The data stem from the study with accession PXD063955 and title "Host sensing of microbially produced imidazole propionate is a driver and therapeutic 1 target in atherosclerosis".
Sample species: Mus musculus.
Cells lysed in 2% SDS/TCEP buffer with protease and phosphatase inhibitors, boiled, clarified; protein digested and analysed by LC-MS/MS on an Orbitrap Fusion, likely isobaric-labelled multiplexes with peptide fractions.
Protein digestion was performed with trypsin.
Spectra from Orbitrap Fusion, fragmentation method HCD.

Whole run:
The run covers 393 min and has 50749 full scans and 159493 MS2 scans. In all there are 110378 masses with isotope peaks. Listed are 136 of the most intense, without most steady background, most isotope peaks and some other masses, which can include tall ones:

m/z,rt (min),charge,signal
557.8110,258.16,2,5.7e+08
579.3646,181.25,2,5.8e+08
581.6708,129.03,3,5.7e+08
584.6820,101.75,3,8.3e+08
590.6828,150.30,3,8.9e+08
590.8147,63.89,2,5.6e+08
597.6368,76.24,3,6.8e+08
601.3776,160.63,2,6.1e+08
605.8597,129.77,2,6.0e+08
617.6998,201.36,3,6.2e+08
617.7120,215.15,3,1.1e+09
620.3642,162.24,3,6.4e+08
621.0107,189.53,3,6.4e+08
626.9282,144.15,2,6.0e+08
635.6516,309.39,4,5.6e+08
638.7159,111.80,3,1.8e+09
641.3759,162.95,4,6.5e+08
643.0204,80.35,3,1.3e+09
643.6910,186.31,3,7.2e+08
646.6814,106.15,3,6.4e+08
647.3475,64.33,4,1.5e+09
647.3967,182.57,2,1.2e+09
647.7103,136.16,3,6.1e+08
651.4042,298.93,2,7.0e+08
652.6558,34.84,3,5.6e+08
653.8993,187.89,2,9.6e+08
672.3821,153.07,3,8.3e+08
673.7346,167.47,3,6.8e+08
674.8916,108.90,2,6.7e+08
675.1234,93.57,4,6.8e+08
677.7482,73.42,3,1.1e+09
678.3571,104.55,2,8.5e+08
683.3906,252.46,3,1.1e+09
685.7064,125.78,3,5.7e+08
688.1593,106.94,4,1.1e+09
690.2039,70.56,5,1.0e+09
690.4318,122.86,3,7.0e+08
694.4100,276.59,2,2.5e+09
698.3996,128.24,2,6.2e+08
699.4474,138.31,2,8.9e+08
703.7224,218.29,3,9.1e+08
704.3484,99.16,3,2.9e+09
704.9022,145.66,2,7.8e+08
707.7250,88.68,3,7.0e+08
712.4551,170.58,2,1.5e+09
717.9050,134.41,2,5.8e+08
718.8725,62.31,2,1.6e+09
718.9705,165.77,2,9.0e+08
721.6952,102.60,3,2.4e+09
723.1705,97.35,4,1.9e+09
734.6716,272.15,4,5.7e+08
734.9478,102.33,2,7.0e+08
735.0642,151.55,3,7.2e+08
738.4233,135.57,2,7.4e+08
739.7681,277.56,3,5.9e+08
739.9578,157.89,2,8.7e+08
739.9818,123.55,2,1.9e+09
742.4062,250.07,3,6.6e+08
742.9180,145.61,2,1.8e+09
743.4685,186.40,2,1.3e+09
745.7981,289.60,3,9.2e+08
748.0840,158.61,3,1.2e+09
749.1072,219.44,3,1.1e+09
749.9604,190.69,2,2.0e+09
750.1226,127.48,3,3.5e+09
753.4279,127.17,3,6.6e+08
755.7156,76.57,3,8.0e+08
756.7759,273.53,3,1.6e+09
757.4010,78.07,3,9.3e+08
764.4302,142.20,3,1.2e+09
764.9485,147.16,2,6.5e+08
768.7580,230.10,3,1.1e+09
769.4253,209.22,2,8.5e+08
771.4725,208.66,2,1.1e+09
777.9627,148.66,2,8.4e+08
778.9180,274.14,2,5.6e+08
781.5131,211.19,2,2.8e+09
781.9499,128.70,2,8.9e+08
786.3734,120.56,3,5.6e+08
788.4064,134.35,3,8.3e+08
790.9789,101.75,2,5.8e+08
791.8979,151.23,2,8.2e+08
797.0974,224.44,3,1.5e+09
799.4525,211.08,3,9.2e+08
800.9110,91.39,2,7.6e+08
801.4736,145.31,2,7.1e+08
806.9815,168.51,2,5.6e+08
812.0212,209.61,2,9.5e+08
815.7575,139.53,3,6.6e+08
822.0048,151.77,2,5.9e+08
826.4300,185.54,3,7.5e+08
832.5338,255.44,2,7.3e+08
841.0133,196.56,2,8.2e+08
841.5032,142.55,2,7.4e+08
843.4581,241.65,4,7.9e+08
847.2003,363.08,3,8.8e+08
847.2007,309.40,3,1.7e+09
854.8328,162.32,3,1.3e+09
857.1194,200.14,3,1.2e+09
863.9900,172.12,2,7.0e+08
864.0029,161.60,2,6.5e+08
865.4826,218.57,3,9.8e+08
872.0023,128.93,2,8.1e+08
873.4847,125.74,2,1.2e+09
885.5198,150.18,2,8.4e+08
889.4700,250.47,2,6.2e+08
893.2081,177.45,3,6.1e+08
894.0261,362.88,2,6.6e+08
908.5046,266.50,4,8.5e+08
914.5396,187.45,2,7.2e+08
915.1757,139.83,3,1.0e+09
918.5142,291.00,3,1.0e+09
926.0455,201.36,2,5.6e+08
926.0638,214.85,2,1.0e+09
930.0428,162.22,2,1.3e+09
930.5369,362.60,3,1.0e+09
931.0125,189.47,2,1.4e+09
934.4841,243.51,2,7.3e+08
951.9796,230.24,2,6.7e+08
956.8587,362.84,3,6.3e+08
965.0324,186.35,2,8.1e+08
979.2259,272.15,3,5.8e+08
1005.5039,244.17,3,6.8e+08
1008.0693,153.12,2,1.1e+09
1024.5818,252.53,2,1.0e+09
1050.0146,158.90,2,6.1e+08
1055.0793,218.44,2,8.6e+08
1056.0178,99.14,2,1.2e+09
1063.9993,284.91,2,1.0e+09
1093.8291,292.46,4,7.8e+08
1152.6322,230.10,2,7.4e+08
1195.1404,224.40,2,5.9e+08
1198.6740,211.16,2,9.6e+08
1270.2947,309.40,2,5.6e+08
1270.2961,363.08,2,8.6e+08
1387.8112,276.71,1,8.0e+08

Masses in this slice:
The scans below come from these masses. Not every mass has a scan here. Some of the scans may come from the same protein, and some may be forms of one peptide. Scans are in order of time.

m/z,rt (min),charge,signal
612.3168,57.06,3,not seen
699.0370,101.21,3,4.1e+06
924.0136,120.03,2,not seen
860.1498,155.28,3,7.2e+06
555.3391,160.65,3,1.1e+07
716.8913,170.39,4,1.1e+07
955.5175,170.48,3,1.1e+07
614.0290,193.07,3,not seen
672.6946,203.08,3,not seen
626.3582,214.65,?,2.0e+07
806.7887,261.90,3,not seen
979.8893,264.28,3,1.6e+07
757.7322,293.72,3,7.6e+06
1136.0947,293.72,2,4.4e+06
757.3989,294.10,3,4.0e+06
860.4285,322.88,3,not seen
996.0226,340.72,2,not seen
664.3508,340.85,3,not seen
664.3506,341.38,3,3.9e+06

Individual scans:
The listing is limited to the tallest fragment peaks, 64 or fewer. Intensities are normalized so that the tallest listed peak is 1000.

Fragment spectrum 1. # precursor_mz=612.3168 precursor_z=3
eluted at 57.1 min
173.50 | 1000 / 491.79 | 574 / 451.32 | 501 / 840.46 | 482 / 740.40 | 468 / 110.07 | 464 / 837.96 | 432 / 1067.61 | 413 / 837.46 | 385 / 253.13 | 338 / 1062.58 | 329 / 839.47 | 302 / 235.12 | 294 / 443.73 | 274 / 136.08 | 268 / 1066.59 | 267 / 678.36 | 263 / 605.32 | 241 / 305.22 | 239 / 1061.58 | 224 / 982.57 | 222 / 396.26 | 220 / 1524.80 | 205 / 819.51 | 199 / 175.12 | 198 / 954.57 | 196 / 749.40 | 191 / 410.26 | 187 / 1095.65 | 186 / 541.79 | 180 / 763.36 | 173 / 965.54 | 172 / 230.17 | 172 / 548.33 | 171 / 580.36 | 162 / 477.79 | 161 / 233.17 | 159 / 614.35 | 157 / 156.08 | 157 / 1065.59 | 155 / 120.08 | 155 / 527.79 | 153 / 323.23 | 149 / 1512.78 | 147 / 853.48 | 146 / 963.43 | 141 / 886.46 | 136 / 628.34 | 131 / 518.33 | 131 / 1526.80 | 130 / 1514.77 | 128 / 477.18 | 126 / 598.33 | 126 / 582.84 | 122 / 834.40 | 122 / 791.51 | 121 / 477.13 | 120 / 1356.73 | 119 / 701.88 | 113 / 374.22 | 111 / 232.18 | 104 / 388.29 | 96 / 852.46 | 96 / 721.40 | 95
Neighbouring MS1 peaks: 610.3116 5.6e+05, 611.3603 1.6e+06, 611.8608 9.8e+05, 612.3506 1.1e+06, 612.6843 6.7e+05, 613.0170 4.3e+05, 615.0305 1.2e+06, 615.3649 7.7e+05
Interpreted peaks: y1 +H (156.08); y2 +P (253.13); b3 +(tmtpro)-AAA (518.33); b4 +C(cam) (678.36); b5 +A (749.40); b6 +H (886.46); b6²⁺ (443.73); b8²⁺ +PV (541.79); b9²⁺ +L (598.33); y2-H2O (235.12); a5 (721.40); H immonium (110.07); intact tag (305.22)
Match: (tmtpro)-AAAC(cam)AHPVLC(cam)VQPH
Estimated confidence: secure

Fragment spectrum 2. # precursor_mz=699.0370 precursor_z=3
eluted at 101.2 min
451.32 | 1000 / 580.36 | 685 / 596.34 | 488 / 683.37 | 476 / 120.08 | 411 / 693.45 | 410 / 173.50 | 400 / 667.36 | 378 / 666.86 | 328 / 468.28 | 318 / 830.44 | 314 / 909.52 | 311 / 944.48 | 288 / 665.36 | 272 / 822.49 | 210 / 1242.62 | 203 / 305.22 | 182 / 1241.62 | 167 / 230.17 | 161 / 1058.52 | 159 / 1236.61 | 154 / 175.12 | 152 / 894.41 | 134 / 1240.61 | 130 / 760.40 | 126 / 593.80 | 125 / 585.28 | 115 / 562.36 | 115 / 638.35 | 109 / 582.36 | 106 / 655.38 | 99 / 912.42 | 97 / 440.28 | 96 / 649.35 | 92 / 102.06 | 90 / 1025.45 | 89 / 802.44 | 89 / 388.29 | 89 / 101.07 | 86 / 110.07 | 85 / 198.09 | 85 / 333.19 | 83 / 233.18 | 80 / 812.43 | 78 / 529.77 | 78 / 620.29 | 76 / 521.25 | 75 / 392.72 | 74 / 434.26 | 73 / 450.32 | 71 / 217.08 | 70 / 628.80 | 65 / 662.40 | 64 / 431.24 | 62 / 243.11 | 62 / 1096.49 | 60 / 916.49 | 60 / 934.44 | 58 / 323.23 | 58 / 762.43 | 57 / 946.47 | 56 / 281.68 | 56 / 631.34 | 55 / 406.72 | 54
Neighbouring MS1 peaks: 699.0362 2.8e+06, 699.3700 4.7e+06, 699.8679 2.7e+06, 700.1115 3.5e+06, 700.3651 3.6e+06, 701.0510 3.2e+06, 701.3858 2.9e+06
Interpreted peaks: y1 +K(tmtpro) (451.32); y2 +E (580.36); y3 +L (693.45); y4 +E (822.49); y5 +S (909.52); b1 +(tmtpro)-Y (468.28); b2 +Q (596.34); b3 +S (683.37); b4 +F (830.44); b5 +N (944.48); b6 +N (1058.52); y2-H2O (562.36); y2-H2O²⁺ (281.68); b3-H2O (665.36); b4-H2O (812.43); a1 (440.28); a3 (655.38); a4 (802.44); a5 (916.49); internal-SE (217.08); internal-NQ (243.11); Q immonium (101.07); E immonium (102.06); F immonium (120.08); intact tag (305.22)
Match: (tmtpro)-YQSFNNQSELEK(tmtpro)
Estimated confidence: secure

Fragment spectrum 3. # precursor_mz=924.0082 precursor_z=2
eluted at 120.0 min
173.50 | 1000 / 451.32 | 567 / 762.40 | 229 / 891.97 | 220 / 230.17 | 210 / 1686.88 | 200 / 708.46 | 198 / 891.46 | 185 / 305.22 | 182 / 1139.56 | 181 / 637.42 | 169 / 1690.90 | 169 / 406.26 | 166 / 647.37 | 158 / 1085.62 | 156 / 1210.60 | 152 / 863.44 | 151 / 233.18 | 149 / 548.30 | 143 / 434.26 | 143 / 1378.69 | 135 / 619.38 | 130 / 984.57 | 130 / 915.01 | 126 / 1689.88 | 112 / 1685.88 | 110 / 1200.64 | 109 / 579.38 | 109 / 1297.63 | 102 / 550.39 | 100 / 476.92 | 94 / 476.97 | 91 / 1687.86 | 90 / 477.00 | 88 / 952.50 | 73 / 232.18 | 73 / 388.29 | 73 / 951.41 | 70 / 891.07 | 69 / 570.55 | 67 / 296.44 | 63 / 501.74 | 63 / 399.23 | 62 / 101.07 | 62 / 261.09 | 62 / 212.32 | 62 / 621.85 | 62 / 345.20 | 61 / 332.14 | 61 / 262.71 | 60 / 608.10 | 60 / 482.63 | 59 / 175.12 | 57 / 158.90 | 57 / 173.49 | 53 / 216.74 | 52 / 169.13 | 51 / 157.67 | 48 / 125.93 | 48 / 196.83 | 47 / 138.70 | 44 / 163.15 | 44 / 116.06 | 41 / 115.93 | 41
Interpreted peaks: y1 +K(tmtpro) (451.32); y2 +V (550.39); y3 +S (637.42); y4 +A (708.46); y6 +FE (984.57); y7 +T (1085.62); y8 +D (1200.64); b1 +(tmtpro)-E (434.26); b2 +N (548.30); b3 +V (647.37); b4 +D (762.40); b5 +T (863.44); b7 +FE (1139.56); b8 +A (1210.60); b9 +S (1297.63); b10-H2O (1378.69); a1 (406.26); a3 (619.38); prec-H2O²⁺ (915.01); intact tag (305.22)
Match: (tmtpro)-ENVDTFEASVK(tmtpro)
Estimated confidence: secure

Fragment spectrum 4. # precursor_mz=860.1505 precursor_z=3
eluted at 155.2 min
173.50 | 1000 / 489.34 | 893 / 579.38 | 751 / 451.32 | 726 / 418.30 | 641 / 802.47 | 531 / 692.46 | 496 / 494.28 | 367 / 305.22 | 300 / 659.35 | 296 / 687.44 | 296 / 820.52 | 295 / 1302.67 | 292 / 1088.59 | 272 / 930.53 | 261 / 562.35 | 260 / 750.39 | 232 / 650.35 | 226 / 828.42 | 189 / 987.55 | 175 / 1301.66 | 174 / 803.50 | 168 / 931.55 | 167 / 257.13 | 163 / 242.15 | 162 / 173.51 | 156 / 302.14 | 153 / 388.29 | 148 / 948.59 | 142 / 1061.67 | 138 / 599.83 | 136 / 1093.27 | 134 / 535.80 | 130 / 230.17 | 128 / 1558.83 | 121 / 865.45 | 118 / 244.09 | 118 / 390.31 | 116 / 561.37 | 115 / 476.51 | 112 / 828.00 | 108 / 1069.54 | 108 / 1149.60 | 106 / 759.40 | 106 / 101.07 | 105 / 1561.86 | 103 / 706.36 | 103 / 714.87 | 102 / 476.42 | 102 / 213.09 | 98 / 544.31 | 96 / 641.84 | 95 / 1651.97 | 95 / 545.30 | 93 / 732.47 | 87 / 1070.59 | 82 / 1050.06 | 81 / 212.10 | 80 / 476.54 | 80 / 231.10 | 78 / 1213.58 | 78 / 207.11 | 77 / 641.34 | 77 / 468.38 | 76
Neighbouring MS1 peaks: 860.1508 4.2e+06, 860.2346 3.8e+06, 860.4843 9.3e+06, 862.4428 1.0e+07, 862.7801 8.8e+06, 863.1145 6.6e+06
Interpreted peaks: y1 +K(tmtpro) (451.32); y2 +Q (579.38); y3 +L (692.46); y4 +Q (820.52); y5 +Q (948.59); y6 +L (1061.67); b1 +(tmtpro)-I (418.30); b2 +A (489.34); b4 +PT (687.44); b5 +D (802.47); b6 +Q (930.53); b7 +G (987.55); b8 +T (1088.59); y2-H2O (561.37); y2-NH3 (562.35); y4-NH3 (803.50); y5-NH3 (931.55); b8-H2O (1070.59); a1 (390.31); internal-TE-H2O (213.09); internal-TE (231.10); internal-LQ (242.15); internal-DQ (244.09); internal-QQ (257.13); internal-TEA (302.14); Q immonium (101.07); intact tag (305.22)
Match: (tmtpro)-IAPTDQGTQTEALQQLQK(tmtpro)
Estimated confidence: secure

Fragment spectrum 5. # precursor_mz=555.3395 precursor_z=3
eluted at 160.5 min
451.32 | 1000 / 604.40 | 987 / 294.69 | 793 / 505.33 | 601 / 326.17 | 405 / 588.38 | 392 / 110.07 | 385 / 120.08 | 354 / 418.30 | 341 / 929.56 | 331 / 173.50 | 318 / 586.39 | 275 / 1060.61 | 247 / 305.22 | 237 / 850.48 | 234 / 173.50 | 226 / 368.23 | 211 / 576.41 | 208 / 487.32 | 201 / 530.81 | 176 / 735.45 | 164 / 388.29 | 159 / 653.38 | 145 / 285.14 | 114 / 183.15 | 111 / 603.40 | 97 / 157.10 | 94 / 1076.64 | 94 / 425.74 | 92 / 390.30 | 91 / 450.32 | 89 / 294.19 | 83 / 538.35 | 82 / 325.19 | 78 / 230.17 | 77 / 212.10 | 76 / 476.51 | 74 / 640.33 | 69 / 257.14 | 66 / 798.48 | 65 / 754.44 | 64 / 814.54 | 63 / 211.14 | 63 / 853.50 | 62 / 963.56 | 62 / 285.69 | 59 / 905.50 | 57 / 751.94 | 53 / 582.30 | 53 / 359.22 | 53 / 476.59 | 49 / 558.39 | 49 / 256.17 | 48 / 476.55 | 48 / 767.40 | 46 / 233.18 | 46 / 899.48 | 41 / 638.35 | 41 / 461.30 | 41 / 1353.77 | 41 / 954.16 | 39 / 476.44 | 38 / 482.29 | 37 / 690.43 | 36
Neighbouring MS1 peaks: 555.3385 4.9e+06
Interpreted peaks: y1 +K(tmtpro) (451.32); y2 +H (588.38); y2²⁺ (294.69); y3 +F (735.45); y3²⁺ (368.23); y4 +D (850.48); y4²⁺ (425.74); y5 +I (963.56); y5²⁺ (482.29); y6 +P (1060.61); y6²⁺ (530.81); b1 +(tmtpro)-I (418.30); b2 +S (505.33); b3 +V (604.40); b5 +PI (814.54); b6 +D (929.56); b7 +F (1076.64); b2-H2O (487.32); b3-H2O (586.39); a1 (390.30); a3 (576.41); internal-PI-CO (183.15); internal-PI (211.14); internal-FH-CO (257.14); internal-FH (285.14); internal-PID (326.17); H immonium (110.07); F immonium (120.08); intact tag (305.22)
Match: (tmtpro)-ISVPIDFHK(tmtpro)
Estimated confidence: secure

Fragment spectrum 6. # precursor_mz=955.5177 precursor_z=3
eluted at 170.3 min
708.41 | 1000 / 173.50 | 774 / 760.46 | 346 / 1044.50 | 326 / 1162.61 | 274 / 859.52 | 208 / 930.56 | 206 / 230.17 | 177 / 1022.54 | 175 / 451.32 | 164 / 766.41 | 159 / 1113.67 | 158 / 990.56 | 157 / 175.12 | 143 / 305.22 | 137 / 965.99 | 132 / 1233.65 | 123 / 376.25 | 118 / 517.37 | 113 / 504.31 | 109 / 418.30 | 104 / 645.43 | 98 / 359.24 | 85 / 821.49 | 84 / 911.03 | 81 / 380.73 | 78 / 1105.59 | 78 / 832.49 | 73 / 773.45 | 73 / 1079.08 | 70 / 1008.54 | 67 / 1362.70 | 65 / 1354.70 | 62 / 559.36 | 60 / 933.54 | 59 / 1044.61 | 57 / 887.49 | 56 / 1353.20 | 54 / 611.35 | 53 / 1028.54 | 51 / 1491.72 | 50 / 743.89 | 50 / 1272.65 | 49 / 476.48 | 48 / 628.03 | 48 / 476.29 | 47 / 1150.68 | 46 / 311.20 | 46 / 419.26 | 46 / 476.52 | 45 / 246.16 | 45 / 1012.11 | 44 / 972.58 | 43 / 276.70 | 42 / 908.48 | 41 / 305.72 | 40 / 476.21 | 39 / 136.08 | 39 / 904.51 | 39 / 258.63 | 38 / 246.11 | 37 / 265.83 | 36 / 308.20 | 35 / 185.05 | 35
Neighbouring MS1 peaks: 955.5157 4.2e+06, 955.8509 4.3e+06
Interpreted peaks: y1 +K(tmtpro) (451.32); y2 +C(cam) (611.35); y3 +P (708.41); y4 +I (821.49); y10²⁺ (911.03); b1 +(tmtpro)-A (376.25); b2 +Q (504.31); b4 +FD (766.41); b6 +YD (1044.50); b11²⁺ (965.99); b12²⁺ +L (1022.54); b13²⁺ +I (1079.08); internal-DPQK(tmtpro) (773.45); internal-PQK(tmtpro)DN (887.49); Y immonium (136.08); intact tag (305.22)
Match: (tmtpro)-AQFDYDPQK(tmtpro)DNLIPC(cam)K(tmtpro)
Estimated confidence: secure

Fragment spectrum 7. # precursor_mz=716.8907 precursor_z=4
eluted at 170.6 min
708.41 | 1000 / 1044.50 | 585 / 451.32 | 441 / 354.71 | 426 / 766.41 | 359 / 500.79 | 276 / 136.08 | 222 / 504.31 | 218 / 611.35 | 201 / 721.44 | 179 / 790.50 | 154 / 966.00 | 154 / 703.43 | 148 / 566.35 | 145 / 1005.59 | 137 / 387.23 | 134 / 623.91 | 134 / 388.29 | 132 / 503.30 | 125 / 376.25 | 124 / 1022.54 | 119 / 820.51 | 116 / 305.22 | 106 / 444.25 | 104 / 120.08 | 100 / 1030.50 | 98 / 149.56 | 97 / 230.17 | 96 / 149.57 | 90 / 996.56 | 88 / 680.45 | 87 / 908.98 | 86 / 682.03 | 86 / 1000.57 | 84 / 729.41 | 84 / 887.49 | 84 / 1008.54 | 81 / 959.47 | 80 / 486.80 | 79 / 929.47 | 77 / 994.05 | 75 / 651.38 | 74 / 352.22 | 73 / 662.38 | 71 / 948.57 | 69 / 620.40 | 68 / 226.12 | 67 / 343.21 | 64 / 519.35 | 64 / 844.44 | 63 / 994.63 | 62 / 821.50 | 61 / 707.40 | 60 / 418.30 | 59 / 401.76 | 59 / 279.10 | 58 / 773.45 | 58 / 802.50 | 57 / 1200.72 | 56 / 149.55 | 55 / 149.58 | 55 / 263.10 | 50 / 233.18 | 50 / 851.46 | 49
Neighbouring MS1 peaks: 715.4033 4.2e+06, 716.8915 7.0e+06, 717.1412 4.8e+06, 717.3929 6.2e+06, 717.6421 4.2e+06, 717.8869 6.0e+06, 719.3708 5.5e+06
Same neutral mass as scan 6, at another charge and at about the same time. The peaks in common include that scan's b2, b4, b6, b11²⁺, b12²⁺, y1, y2 and y3.
Interpreted peaks: y1 +K(tmtpro) (451.32); y2 +C(cam) (611.35); y3 +P (708.41); y3²⁺ (354.71); b1 +(tmtpro)-A (376.25); b2 +Q (504.31); b3 +F (651.38); b4 +D (766.41); b5 +Y (929.47); b6 +D (1044.50); b9²⁺ +PQK(tmtpro) (851.46); b10²⁺ +D (908.98); b11²⁺ +N (966.00); b12²⁺ +L (1022.54); internal-PQ (226.12); internal-FD (263.10); internal-DY (279.10); internal-K(tmtpro)DN (662.38); internal-DPQK(tmtpro) (773.45); internal-PQK(tmtpro)DN (887.49); internal-PQK(tmtpro)DNL (1000.57); F immonium (120.08); Y immonium (136.08); intact tag (305.22)
Match: (tmtpro)-AQFDYDPQK(tmtpro)DNLIPC(cam)K(tmtpro)
Estimated confidence: secure

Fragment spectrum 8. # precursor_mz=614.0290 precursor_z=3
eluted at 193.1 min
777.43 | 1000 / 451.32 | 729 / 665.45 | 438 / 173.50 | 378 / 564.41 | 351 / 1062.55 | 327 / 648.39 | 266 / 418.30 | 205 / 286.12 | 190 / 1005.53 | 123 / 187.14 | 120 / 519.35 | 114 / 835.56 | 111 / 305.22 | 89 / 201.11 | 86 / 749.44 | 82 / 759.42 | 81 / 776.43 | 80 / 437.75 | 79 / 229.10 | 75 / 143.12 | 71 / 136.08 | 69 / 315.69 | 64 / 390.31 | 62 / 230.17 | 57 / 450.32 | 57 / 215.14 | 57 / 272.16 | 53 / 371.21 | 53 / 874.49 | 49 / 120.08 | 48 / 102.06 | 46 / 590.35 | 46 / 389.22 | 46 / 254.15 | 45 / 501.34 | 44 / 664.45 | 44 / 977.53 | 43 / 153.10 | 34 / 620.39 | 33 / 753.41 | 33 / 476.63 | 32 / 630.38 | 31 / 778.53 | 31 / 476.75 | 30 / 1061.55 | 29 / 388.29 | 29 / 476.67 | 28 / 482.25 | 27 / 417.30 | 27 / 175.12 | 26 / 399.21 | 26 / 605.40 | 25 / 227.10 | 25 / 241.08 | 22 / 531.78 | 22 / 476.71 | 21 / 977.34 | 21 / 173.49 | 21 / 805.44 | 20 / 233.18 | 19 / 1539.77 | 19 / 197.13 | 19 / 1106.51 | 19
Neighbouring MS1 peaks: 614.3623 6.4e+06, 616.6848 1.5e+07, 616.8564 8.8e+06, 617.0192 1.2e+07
Interpreted peaks: y1 +K(tmtpro) (451.32); y2 +L (564.41); y3 +T (665.45); y4 +I (778.53); y5 +G (835.56); b1 +(tmtpro)-I (418.30); b2 +T (519.35); b3 +E (648.39); b4 +E (777.43); b5 +P (874.49); b6 +M (1005.53); b7 +G (1062.55); b2-H2O (501.34); b3-H2O (630.38); b4-H2O (759.42); a1 (390.31); a3 (620.39); a4 (749.44); a6 (977.53); internal-IT-CO (187.14); internal-IT-H2O (197.13); internal-PM-CO (201.11); internal-IT (215.14); internal-EP (227.10); internal-PM (229.10); internal-GIT-H2O (254.15); internal-GIT (272.16); internal-PMG (286.12); internal-PMGI (399.21); E immonium (102.06); intact tag (305.22)
Match: (tmtpro)-ITEEPMGITLK(tmtpro)
Estimated confidence: secure

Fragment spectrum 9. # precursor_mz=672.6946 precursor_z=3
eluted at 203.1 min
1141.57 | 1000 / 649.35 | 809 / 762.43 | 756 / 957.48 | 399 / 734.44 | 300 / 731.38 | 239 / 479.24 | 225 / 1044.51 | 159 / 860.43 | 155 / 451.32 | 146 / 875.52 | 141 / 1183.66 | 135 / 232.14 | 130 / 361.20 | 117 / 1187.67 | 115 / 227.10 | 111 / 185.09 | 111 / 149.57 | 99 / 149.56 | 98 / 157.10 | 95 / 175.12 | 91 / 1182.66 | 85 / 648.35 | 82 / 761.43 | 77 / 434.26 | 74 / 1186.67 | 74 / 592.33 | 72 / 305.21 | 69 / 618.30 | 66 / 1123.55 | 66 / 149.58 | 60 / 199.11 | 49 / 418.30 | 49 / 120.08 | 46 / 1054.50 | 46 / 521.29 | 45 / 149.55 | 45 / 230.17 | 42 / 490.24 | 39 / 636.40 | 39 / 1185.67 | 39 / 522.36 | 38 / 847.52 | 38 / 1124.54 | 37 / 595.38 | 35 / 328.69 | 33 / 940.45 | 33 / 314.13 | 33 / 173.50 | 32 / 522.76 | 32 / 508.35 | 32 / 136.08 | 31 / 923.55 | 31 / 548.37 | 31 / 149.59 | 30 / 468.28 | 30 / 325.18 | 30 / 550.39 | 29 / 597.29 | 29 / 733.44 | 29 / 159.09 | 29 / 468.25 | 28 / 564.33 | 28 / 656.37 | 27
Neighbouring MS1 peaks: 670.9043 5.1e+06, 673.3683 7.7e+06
Interpreted peaks: y1 +R (175.12); y2 +W (361.20); y3 +E (490.24); y4 +Q (618.30); y5 +L (731.38); y6 +E (860.43); y7 +P (957.48); y7²⁺ (479.24); y8 +S (1044.51); y8²⁺ (522.76); y9 +P (1141.57); b1 +(tmtpro)-E (434.26); b2 +S (521.29); b3 +A (592.33); b4 +G (649.35); b5 +L (762.43); b6 +I (875.52); y7-NH3 (940.45); y9-H2O (1123.55); y9-NH3 (1124.54); a3 (564.33); a5 (734.44); a6 (847.52); internal-PS-CO (157.10); internal-PS (185.09); internal-PE-CO (199.11); internal-PE (227.10); internal-SPE (314.13); internal-PELQ (468.25); internal-PELQE (597.29); W immonium (159.09); intact tag (305.21)
Match: (tmtpro)-ESAGLIPSPELQEWR
Estimated confidence: secure

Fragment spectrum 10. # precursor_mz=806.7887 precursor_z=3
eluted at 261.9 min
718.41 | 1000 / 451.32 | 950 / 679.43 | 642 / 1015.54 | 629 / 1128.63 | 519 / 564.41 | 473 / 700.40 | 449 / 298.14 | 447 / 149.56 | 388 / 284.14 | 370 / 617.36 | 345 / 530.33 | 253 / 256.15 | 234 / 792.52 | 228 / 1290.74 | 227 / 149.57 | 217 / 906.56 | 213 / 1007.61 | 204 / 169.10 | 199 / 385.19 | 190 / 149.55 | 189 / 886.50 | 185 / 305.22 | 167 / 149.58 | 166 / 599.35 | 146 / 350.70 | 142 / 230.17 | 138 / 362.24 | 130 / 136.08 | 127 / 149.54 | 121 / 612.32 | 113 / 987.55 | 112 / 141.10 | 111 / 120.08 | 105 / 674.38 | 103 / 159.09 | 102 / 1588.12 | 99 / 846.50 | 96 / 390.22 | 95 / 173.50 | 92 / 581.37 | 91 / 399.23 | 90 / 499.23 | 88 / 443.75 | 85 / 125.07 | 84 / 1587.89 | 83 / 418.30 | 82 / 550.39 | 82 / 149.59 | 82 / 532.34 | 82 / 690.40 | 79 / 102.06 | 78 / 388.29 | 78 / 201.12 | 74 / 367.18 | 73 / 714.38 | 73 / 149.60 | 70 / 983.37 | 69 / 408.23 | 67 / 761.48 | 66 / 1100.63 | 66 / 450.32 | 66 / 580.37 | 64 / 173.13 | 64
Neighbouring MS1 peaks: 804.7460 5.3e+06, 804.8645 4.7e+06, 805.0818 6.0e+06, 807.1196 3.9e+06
Interpreted peaks: y1 +K(tmtpro) (451.32); y2 +L (564.41); y3 +D (679.43); y4 +I (792.52); y5 +N (906.56); y6 +T (1007.61); y8 +PW (1290.74); b1 +(tmtpro)-G (362.24); b3 +PA (530.33); b4 +S (617.36); b5 +T (718.41); b7 +PA (886.50); b8 +E (1015.54); b9 +L (1128.63); b4-H2O (599.35); b5-H2O (700.40); a8 (987.55); a9 (1100.63); internal-PA-CO (141.10); internal-PA (169.10); internal-PW-CO (256.15); internal-PW (284.14); internal-PAE (298.14); internal-PWT-H2O (367.18); internal-PWT (385.19); internal-PWTN (499.23); internal-PWTNI (612.32); E immonium (102.06); W immonium (159.09); intact tag (305.22)
Match: (tmtpro)-GPASTPAELPWTNIDLK(tmtpro)
Estimated confidence: secure

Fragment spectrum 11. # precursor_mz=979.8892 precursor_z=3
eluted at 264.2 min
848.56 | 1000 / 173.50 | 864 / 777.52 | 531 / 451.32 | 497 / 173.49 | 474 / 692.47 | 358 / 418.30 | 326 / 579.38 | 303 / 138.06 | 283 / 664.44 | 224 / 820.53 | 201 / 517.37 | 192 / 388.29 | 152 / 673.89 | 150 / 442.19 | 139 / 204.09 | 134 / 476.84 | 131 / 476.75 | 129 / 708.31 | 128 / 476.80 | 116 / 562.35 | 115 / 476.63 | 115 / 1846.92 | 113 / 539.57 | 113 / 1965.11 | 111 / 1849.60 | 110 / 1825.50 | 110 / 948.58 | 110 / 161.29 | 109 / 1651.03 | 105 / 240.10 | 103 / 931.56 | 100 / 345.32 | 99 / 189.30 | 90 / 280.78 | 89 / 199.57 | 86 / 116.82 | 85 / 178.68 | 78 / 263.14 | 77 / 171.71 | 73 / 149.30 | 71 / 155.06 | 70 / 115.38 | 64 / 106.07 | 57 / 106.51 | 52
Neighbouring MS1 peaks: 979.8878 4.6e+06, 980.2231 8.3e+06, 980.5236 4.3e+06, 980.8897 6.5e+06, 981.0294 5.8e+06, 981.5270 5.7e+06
Against scan 4, this peptide measures about 359.22 Da heavier. The peaks in common include scan 4's b1, y1, y2, y3, y4 and y5. Moved by the same mass: that scan's b2 to 848.56 (b5 here).
Interpreted peaks: y1 +K(tmtpro) (451.32); y2 +Q (579.38); y3 +L (692.47); y4 +Q (820.53); y5 +Q (948.58); b1 +(tmtpro)-I (418.30); b2 +V (517.37); b3 +F (664.44); b4 +I (777.52); b5 +A (848.56); y2-NH3 (562.35); y5-NH3 (931.56); internal-PTDQ (442.19)
Match: (tmtpro)-IVFIAPTDQGTQTEALQQLQK(tmtpro)
Estimated confidence: secure

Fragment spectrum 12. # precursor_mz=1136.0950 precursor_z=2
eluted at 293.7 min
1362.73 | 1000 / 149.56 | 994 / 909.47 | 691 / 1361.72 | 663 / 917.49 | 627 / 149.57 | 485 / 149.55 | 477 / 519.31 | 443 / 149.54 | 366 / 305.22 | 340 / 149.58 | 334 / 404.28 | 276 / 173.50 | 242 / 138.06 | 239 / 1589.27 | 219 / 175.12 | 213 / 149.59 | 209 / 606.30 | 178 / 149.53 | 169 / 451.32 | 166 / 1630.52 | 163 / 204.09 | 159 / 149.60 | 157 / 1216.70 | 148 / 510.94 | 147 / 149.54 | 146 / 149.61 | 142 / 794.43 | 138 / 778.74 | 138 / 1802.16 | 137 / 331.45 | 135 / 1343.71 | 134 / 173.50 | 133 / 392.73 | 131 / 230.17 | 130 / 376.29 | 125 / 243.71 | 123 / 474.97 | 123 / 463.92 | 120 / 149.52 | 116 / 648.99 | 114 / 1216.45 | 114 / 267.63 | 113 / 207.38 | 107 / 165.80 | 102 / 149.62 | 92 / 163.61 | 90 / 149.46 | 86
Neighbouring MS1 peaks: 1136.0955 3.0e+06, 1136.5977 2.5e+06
Interpreted peaks: y1 +R (175.12); y5 (606.30); y8 +PTI (917.49); y12 (1361.72); b1 +(tmtpro)-V (404.28); b2 +D (519.31); b4 +QF (794.43); b5 +D (909.47); y12-H2O (1343.71); a1 (376.29); intact tag (305.22); y12+i (1362.73)
Match: (tmtpro)-VDQFDPFTVPTISAIC(cam)R at M+1
Estimated confidence: probable

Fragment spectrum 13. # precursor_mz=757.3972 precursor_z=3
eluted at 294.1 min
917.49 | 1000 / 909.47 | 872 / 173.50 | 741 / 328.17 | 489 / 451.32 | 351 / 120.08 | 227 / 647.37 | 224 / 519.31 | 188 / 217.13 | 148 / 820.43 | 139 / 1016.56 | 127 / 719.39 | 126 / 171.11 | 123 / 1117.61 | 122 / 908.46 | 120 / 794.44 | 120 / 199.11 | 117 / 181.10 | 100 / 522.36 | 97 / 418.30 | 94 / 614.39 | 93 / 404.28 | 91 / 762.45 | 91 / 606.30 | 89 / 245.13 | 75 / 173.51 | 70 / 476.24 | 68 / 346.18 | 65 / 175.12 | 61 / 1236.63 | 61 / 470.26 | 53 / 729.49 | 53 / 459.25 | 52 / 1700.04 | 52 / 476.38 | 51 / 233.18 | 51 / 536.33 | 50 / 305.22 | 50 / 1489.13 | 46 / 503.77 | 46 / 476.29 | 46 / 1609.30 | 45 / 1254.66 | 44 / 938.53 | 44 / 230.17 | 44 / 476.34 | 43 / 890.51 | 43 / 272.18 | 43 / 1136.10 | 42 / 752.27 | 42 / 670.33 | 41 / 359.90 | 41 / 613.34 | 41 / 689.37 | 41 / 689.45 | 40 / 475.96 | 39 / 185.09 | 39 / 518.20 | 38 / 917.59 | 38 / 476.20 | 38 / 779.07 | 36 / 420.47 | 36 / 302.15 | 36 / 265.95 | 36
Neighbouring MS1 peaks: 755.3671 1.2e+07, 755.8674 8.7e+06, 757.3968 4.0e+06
Interpreted peaks: y1 +R (175.12); y5 (606.30); y6 +I (719.39); y7 +T (820.43); y8 +P (917.49); y8²⁺ (459.25); y9 +V (1016.56); y10 +T (1117.61); b1 +(tmtpro)-V (404.28); b2 +D (519.31); b3 +Q (647.37); b4 +F (794.44); b5 +D (909.47); b8-H2O (1236.63); internal-PT-CO (171.11); internal-PT-H2O (181.10); internal-PT (199.11); internal-PF-CO (217.13); internal-PF (245.13); internal-PFT-H2O (328.17); internal-PFT (346.18); internal-PTISA (470.26); F immonium (120.08); intact tag (305.22)
Match: (tmtpro)-VDQFDPFTVPTISAIC(cam)R
Estimated confidence: secure

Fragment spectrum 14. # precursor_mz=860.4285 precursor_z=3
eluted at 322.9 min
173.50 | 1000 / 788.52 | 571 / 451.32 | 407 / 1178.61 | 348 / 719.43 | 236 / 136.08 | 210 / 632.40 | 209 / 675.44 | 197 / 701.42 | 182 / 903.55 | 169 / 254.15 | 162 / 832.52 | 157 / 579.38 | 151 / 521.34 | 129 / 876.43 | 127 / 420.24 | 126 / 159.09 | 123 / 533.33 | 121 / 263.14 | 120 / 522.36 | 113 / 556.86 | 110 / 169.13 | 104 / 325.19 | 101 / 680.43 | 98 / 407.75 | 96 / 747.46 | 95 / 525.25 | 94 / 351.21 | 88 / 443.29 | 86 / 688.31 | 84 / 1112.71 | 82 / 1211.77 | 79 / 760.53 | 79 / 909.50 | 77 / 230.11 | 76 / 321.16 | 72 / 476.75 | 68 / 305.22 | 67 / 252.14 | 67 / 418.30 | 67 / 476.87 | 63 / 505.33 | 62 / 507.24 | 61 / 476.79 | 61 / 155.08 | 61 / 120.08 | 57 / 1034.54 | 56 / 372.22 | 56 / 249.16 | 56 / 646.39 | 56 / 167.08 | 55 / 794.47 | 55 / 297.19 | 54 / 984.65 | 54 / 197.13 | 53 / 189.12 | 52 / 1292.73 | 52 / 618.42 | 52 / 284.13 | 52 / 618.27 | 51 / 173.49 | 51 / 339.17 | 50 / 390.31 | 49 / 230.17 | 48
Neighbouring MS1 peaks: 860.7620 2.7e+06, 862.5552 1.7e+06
Interpreted peaks: y2 +LG (189.12); y8 (876.43); b1 +(tmtpro)-D (420.24); b2 +L (533.33); b3 +V (632.40); b4 +S (719.43); b5 +L (832.52); b6 +A (903.55); b8 +C(cam)D (1178.61); b4-H2O (701.42); a2 (505.33); internal-PGP (252.14); internal-DPA (284.13); internal-PGPS (339.17); internal-PGPSW (525.25); internal-PGPSWY (688.31); Y immonium (136.08); W immonium (159.09); intact tag (305.22)
Match: (tmtpro)-DLVSLAC(cam)DPATQQPGPSWYLG
Estimated confidence: probable

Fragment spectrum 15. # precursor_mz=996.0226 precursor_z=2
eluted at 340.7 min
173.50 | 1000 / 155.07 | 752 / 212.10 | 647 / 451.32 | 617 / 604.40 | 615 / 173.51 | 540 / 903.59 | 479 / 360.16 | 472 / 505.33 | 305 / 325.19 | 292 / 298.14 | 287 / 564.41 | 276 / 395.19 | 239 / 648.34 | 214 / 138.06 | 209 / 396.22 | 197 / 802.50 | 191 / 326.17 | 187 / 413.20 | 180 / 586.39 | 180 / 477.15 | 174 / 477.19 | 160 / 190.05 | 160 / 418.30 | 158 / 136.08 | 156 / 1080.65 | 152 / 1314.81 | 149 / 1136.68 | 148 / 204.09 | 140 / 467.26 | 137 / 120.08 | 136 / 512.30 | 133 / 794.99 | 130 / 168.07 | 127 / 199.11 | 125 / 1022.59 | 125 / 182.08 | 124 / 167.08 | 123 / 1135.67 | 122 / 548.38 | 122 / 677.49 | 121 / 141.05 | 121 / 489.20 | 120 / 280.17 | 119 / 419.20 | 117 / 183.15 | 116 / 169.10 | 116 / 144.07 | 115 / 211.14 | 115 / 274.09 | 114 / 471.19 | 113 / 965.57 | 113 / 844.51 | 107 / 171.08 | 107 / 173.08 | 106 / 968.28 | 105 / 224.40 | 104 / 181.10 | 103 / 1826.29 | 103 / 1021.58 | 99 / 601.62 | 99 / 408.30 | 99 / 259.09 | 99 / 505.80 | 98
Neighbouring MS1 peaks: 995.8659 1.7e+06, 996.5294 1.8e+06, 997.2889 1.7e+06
Interpreted peaks: y1 +K(tmtpro) (451.32); y2 +L (564.41); y3 +L (677.49); y5 +PE (903.59); b1 +(ac)-M(ox) (190.05); F immonium (120.08)
Match: (ac)-M(ox)EPFDPAELPELLK(tmtpro)
Estimated confidence: probable

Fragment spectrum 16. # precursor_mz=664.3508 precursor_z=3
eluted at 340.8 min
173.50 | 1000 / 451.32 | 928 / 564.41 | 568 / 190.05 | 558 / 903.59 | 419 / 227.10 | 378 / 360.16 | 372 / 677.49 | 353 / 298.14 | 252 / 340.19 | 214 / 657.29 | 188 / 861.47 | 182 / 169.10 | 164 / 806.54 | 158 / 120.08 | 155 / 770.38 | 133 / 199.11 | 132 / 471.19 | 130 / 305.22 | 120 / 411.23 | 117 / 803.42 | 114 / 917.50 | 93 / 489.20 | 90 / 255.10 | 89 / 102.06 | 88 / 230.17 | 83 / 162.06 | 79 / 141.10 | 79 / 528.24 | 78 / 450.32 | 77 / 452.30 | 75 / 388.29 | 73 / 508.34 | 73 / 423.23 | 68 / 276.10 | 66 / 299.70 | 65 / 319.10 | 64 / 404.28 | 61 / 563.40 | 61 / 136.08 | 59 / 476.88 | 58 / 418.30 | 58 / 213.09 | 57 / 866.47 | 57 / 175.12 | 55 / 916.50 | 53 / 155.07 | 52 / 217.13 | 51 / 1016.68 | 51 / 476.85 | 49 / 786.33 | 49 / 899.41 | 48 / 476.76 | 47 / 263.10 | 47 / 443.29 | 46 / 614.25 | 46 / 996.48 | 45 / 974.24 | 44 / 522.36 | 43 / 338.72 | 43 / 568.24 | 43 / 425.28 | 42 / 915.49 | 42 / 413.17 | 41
Same neutral mass as scan 15, in a different charge state and at about the same time. Shared peaks include scan 15's b1, y1, y2, y3 and y5.
Interpreted peaks: y1 +K(tmtpro) (451.32); y2 +L (564.41); y3 +L (677.49); y4 +E (806.54); y5 +P (903.59); y5²⁺ (452.30); y6 +L (1016.68); b1 +(ac)-M(ox) (190.05); b2 +E (319.10); y5-H2O²⁺ (443.29); b2-CH4SO (255.10); b5-CH4SO (614.25); a1 (162.06); internal-PAE (298.14); internal-ELP (340.19); internal-PFD (360.16); internal-PAEL (411.23); internal-DPAE (413.17); internal-EPFD (489.20); internal-PFDPA (528.24); internal-PFDPAE (657.29); E immonium (102.06); F immonium (120.08); intact tag (305.22)
Match: (ac)-M(ox)EPFDPAELPELLK(tmtpro)
Estimated confidence: secure

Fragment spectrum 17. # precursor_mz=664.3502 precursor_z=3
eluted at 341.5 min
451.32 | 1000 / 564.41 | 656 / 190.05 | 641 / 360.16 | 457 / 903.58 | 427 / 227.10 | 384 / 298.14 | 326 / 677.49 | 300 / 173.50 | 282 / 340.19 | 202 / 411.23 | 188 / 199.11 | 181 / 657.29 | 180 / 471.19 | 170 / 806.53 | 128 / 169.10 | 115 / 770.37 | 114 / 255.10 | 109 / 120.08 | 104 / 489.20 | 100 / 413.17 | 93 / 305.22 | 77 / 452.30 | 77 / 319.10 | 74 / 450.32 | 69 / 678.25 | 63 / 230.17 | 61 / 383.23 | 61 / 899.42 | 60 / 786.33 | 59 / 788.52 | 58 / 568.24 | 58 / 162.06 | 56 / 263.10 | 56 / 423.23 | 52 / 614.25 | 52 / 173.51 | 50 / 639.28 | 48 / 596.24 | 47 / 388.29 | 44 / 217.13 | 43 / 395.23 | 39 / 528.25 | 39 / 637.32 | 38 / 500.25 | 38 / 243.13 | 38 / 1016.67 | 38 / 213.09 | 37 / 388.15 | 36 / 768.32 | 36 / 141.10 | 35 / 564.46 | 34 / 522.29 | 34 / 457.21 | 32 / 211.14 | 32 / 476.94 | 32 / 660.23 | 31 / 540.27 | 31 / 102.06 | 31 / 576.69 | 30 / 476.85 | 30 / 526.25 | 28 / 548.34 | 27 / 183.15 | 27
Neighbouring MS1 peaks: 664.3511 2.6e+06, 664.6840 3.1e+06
The same precursor as scan 16. Recurring here: scan 16's b2, y1, y2, y3, y4, y5, y5²⁺ and y6.
Interpreted peaks: y1 +K(tmtpro) (451.32); y2 +L (564.41); y3 +L (677.49); y4 +E (806.53); y5 +P (903.58); y5²⁺ (452.30); y6 +L (1016.67); b1 +(ac)-M(ox) (190.05); b2 +E (319.10); b5 +PFD (678.25); y4-H2O (788.52); b2-CH4SO (255.10); b5-CH4SO (614.25); b5-H2O (660.23); a1 (162.06); a3 (388.15); internal-PA-CO (141.10); internal-PA (169.10); internal-LP-CO (183.15); internal-EP-CO (199.11); internal-LP (211.14); internal-DP (213.09); internal-EP (227.10); internal-EL (243.13); internal-FD (263.10); internal-PAE (298.14); internal-ELP (340.19); internal-PFD (360.16); internal-PAEL (411.23); internal-DPAE (413.17); internal-PFDP (457.21); internal-EPFD (489.20); internal-PFDPA (528.25); internal-PAELPE (637.32); internal-PFDPAE (657.29); E immonium (102.06); F immonium (120.08); intact tag (305.22)
Match: (ac)-M(ox)EPFDPAELPELLK(tmtpro)
Estimated confidence: secure

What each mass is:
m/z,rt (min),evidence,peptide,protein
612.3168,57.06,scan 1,(tmtpro)-AAAC(cam)AHPVLC(cam)VQPH,Nfic (or a close relative)
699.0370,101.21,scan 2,(tmtpro)-YQSFNNQSELEK(tmtpro),Prim1
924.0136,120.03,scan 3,(tmtpro)-ENVDTFEASVK(tmtpro),Prp4k
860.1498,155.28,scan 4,(tmtpro)-IAPTDQGTQTEALQQLQK(tmtpro),Mpp1
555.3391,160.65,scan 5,(tmtpro)-ISVPIDFHK(tmtpro),Prim1
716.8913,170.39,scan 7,(tmtpro)-AQFDYDPQK(tmtpro)DNLIPC(cam)K(tmtpro),Mpp1
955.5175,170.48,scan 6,(tmtpro)-AQFDYDPQK(tmtpro)DNLIPC(cam)K(tmtpro),Mpp1
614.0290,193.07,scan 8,(tmtpro)-ITEEPMGITLK(tmtpro),Mpp1
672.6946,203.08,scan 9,(tmtpro)-ESAGLIPSPELQEWR,Mpp1
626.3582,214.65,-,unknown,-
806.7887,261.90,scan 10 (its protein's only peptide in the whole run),(tmtpro)-GPASTPAELPWTNIDLK(tmtpro),Tecpr1 (rests on one peptide)
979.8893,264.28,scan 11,(tmtpro)-IVFIAPTDQGTQTEALQQLQK(tmtpro),Mpp1
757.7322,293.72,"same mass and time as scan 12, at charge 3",(tmtpro)-VDQFDPFTVPTISAIC(cam)R at M+1,Prim1
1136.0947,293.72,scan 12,(tmtpro)-VDQFDPFTVPTISAIC(cam)R at M+1,Prim1
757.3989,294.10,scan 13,(tmtpro)-VDQFDPFTVPTISAIC(cam)R,Prim1
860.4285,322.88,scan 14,(tmtpro)-DLVSLAC(cam)DPATQQPGPSWYLG,Nfic
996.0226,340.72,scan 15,(ac)-M(ox)EPFDPAELPELLK(tmtpro),Prim1
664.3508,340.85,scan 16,(ac)-M(ox)EPFDPAELPELLK(tmtpro),Prim1
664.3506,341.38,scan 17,(ac)-M(ox)EPFDPAELPELLK(tmtpro),Prim1

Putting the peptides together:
- Scans 1 and 14: 2 peptides of Isoform 3 of Nuclear factor 1 C-type (Nfic, P70255-3). These scans cover residues 154-167 and 408-428 of its 428 residues. 1 of the peptides could also come from a close relative.
- Scans 2, 5, 12, 13, 15, 16 and 17: 4 peptides of DNA primase small subunit (Prim1, P20664). These scans cover residues 1-14, 57-68 and 329-354 of its 417 residues.
- Scans 4, 6, 7, 8, 9 and 11: 5 peptides of 55 kDa erythrocyte membrane protein (Mpp1, P70290). These scans cover residues 77-87, 165-180, 213-227 and 397-417 of its 466 residues.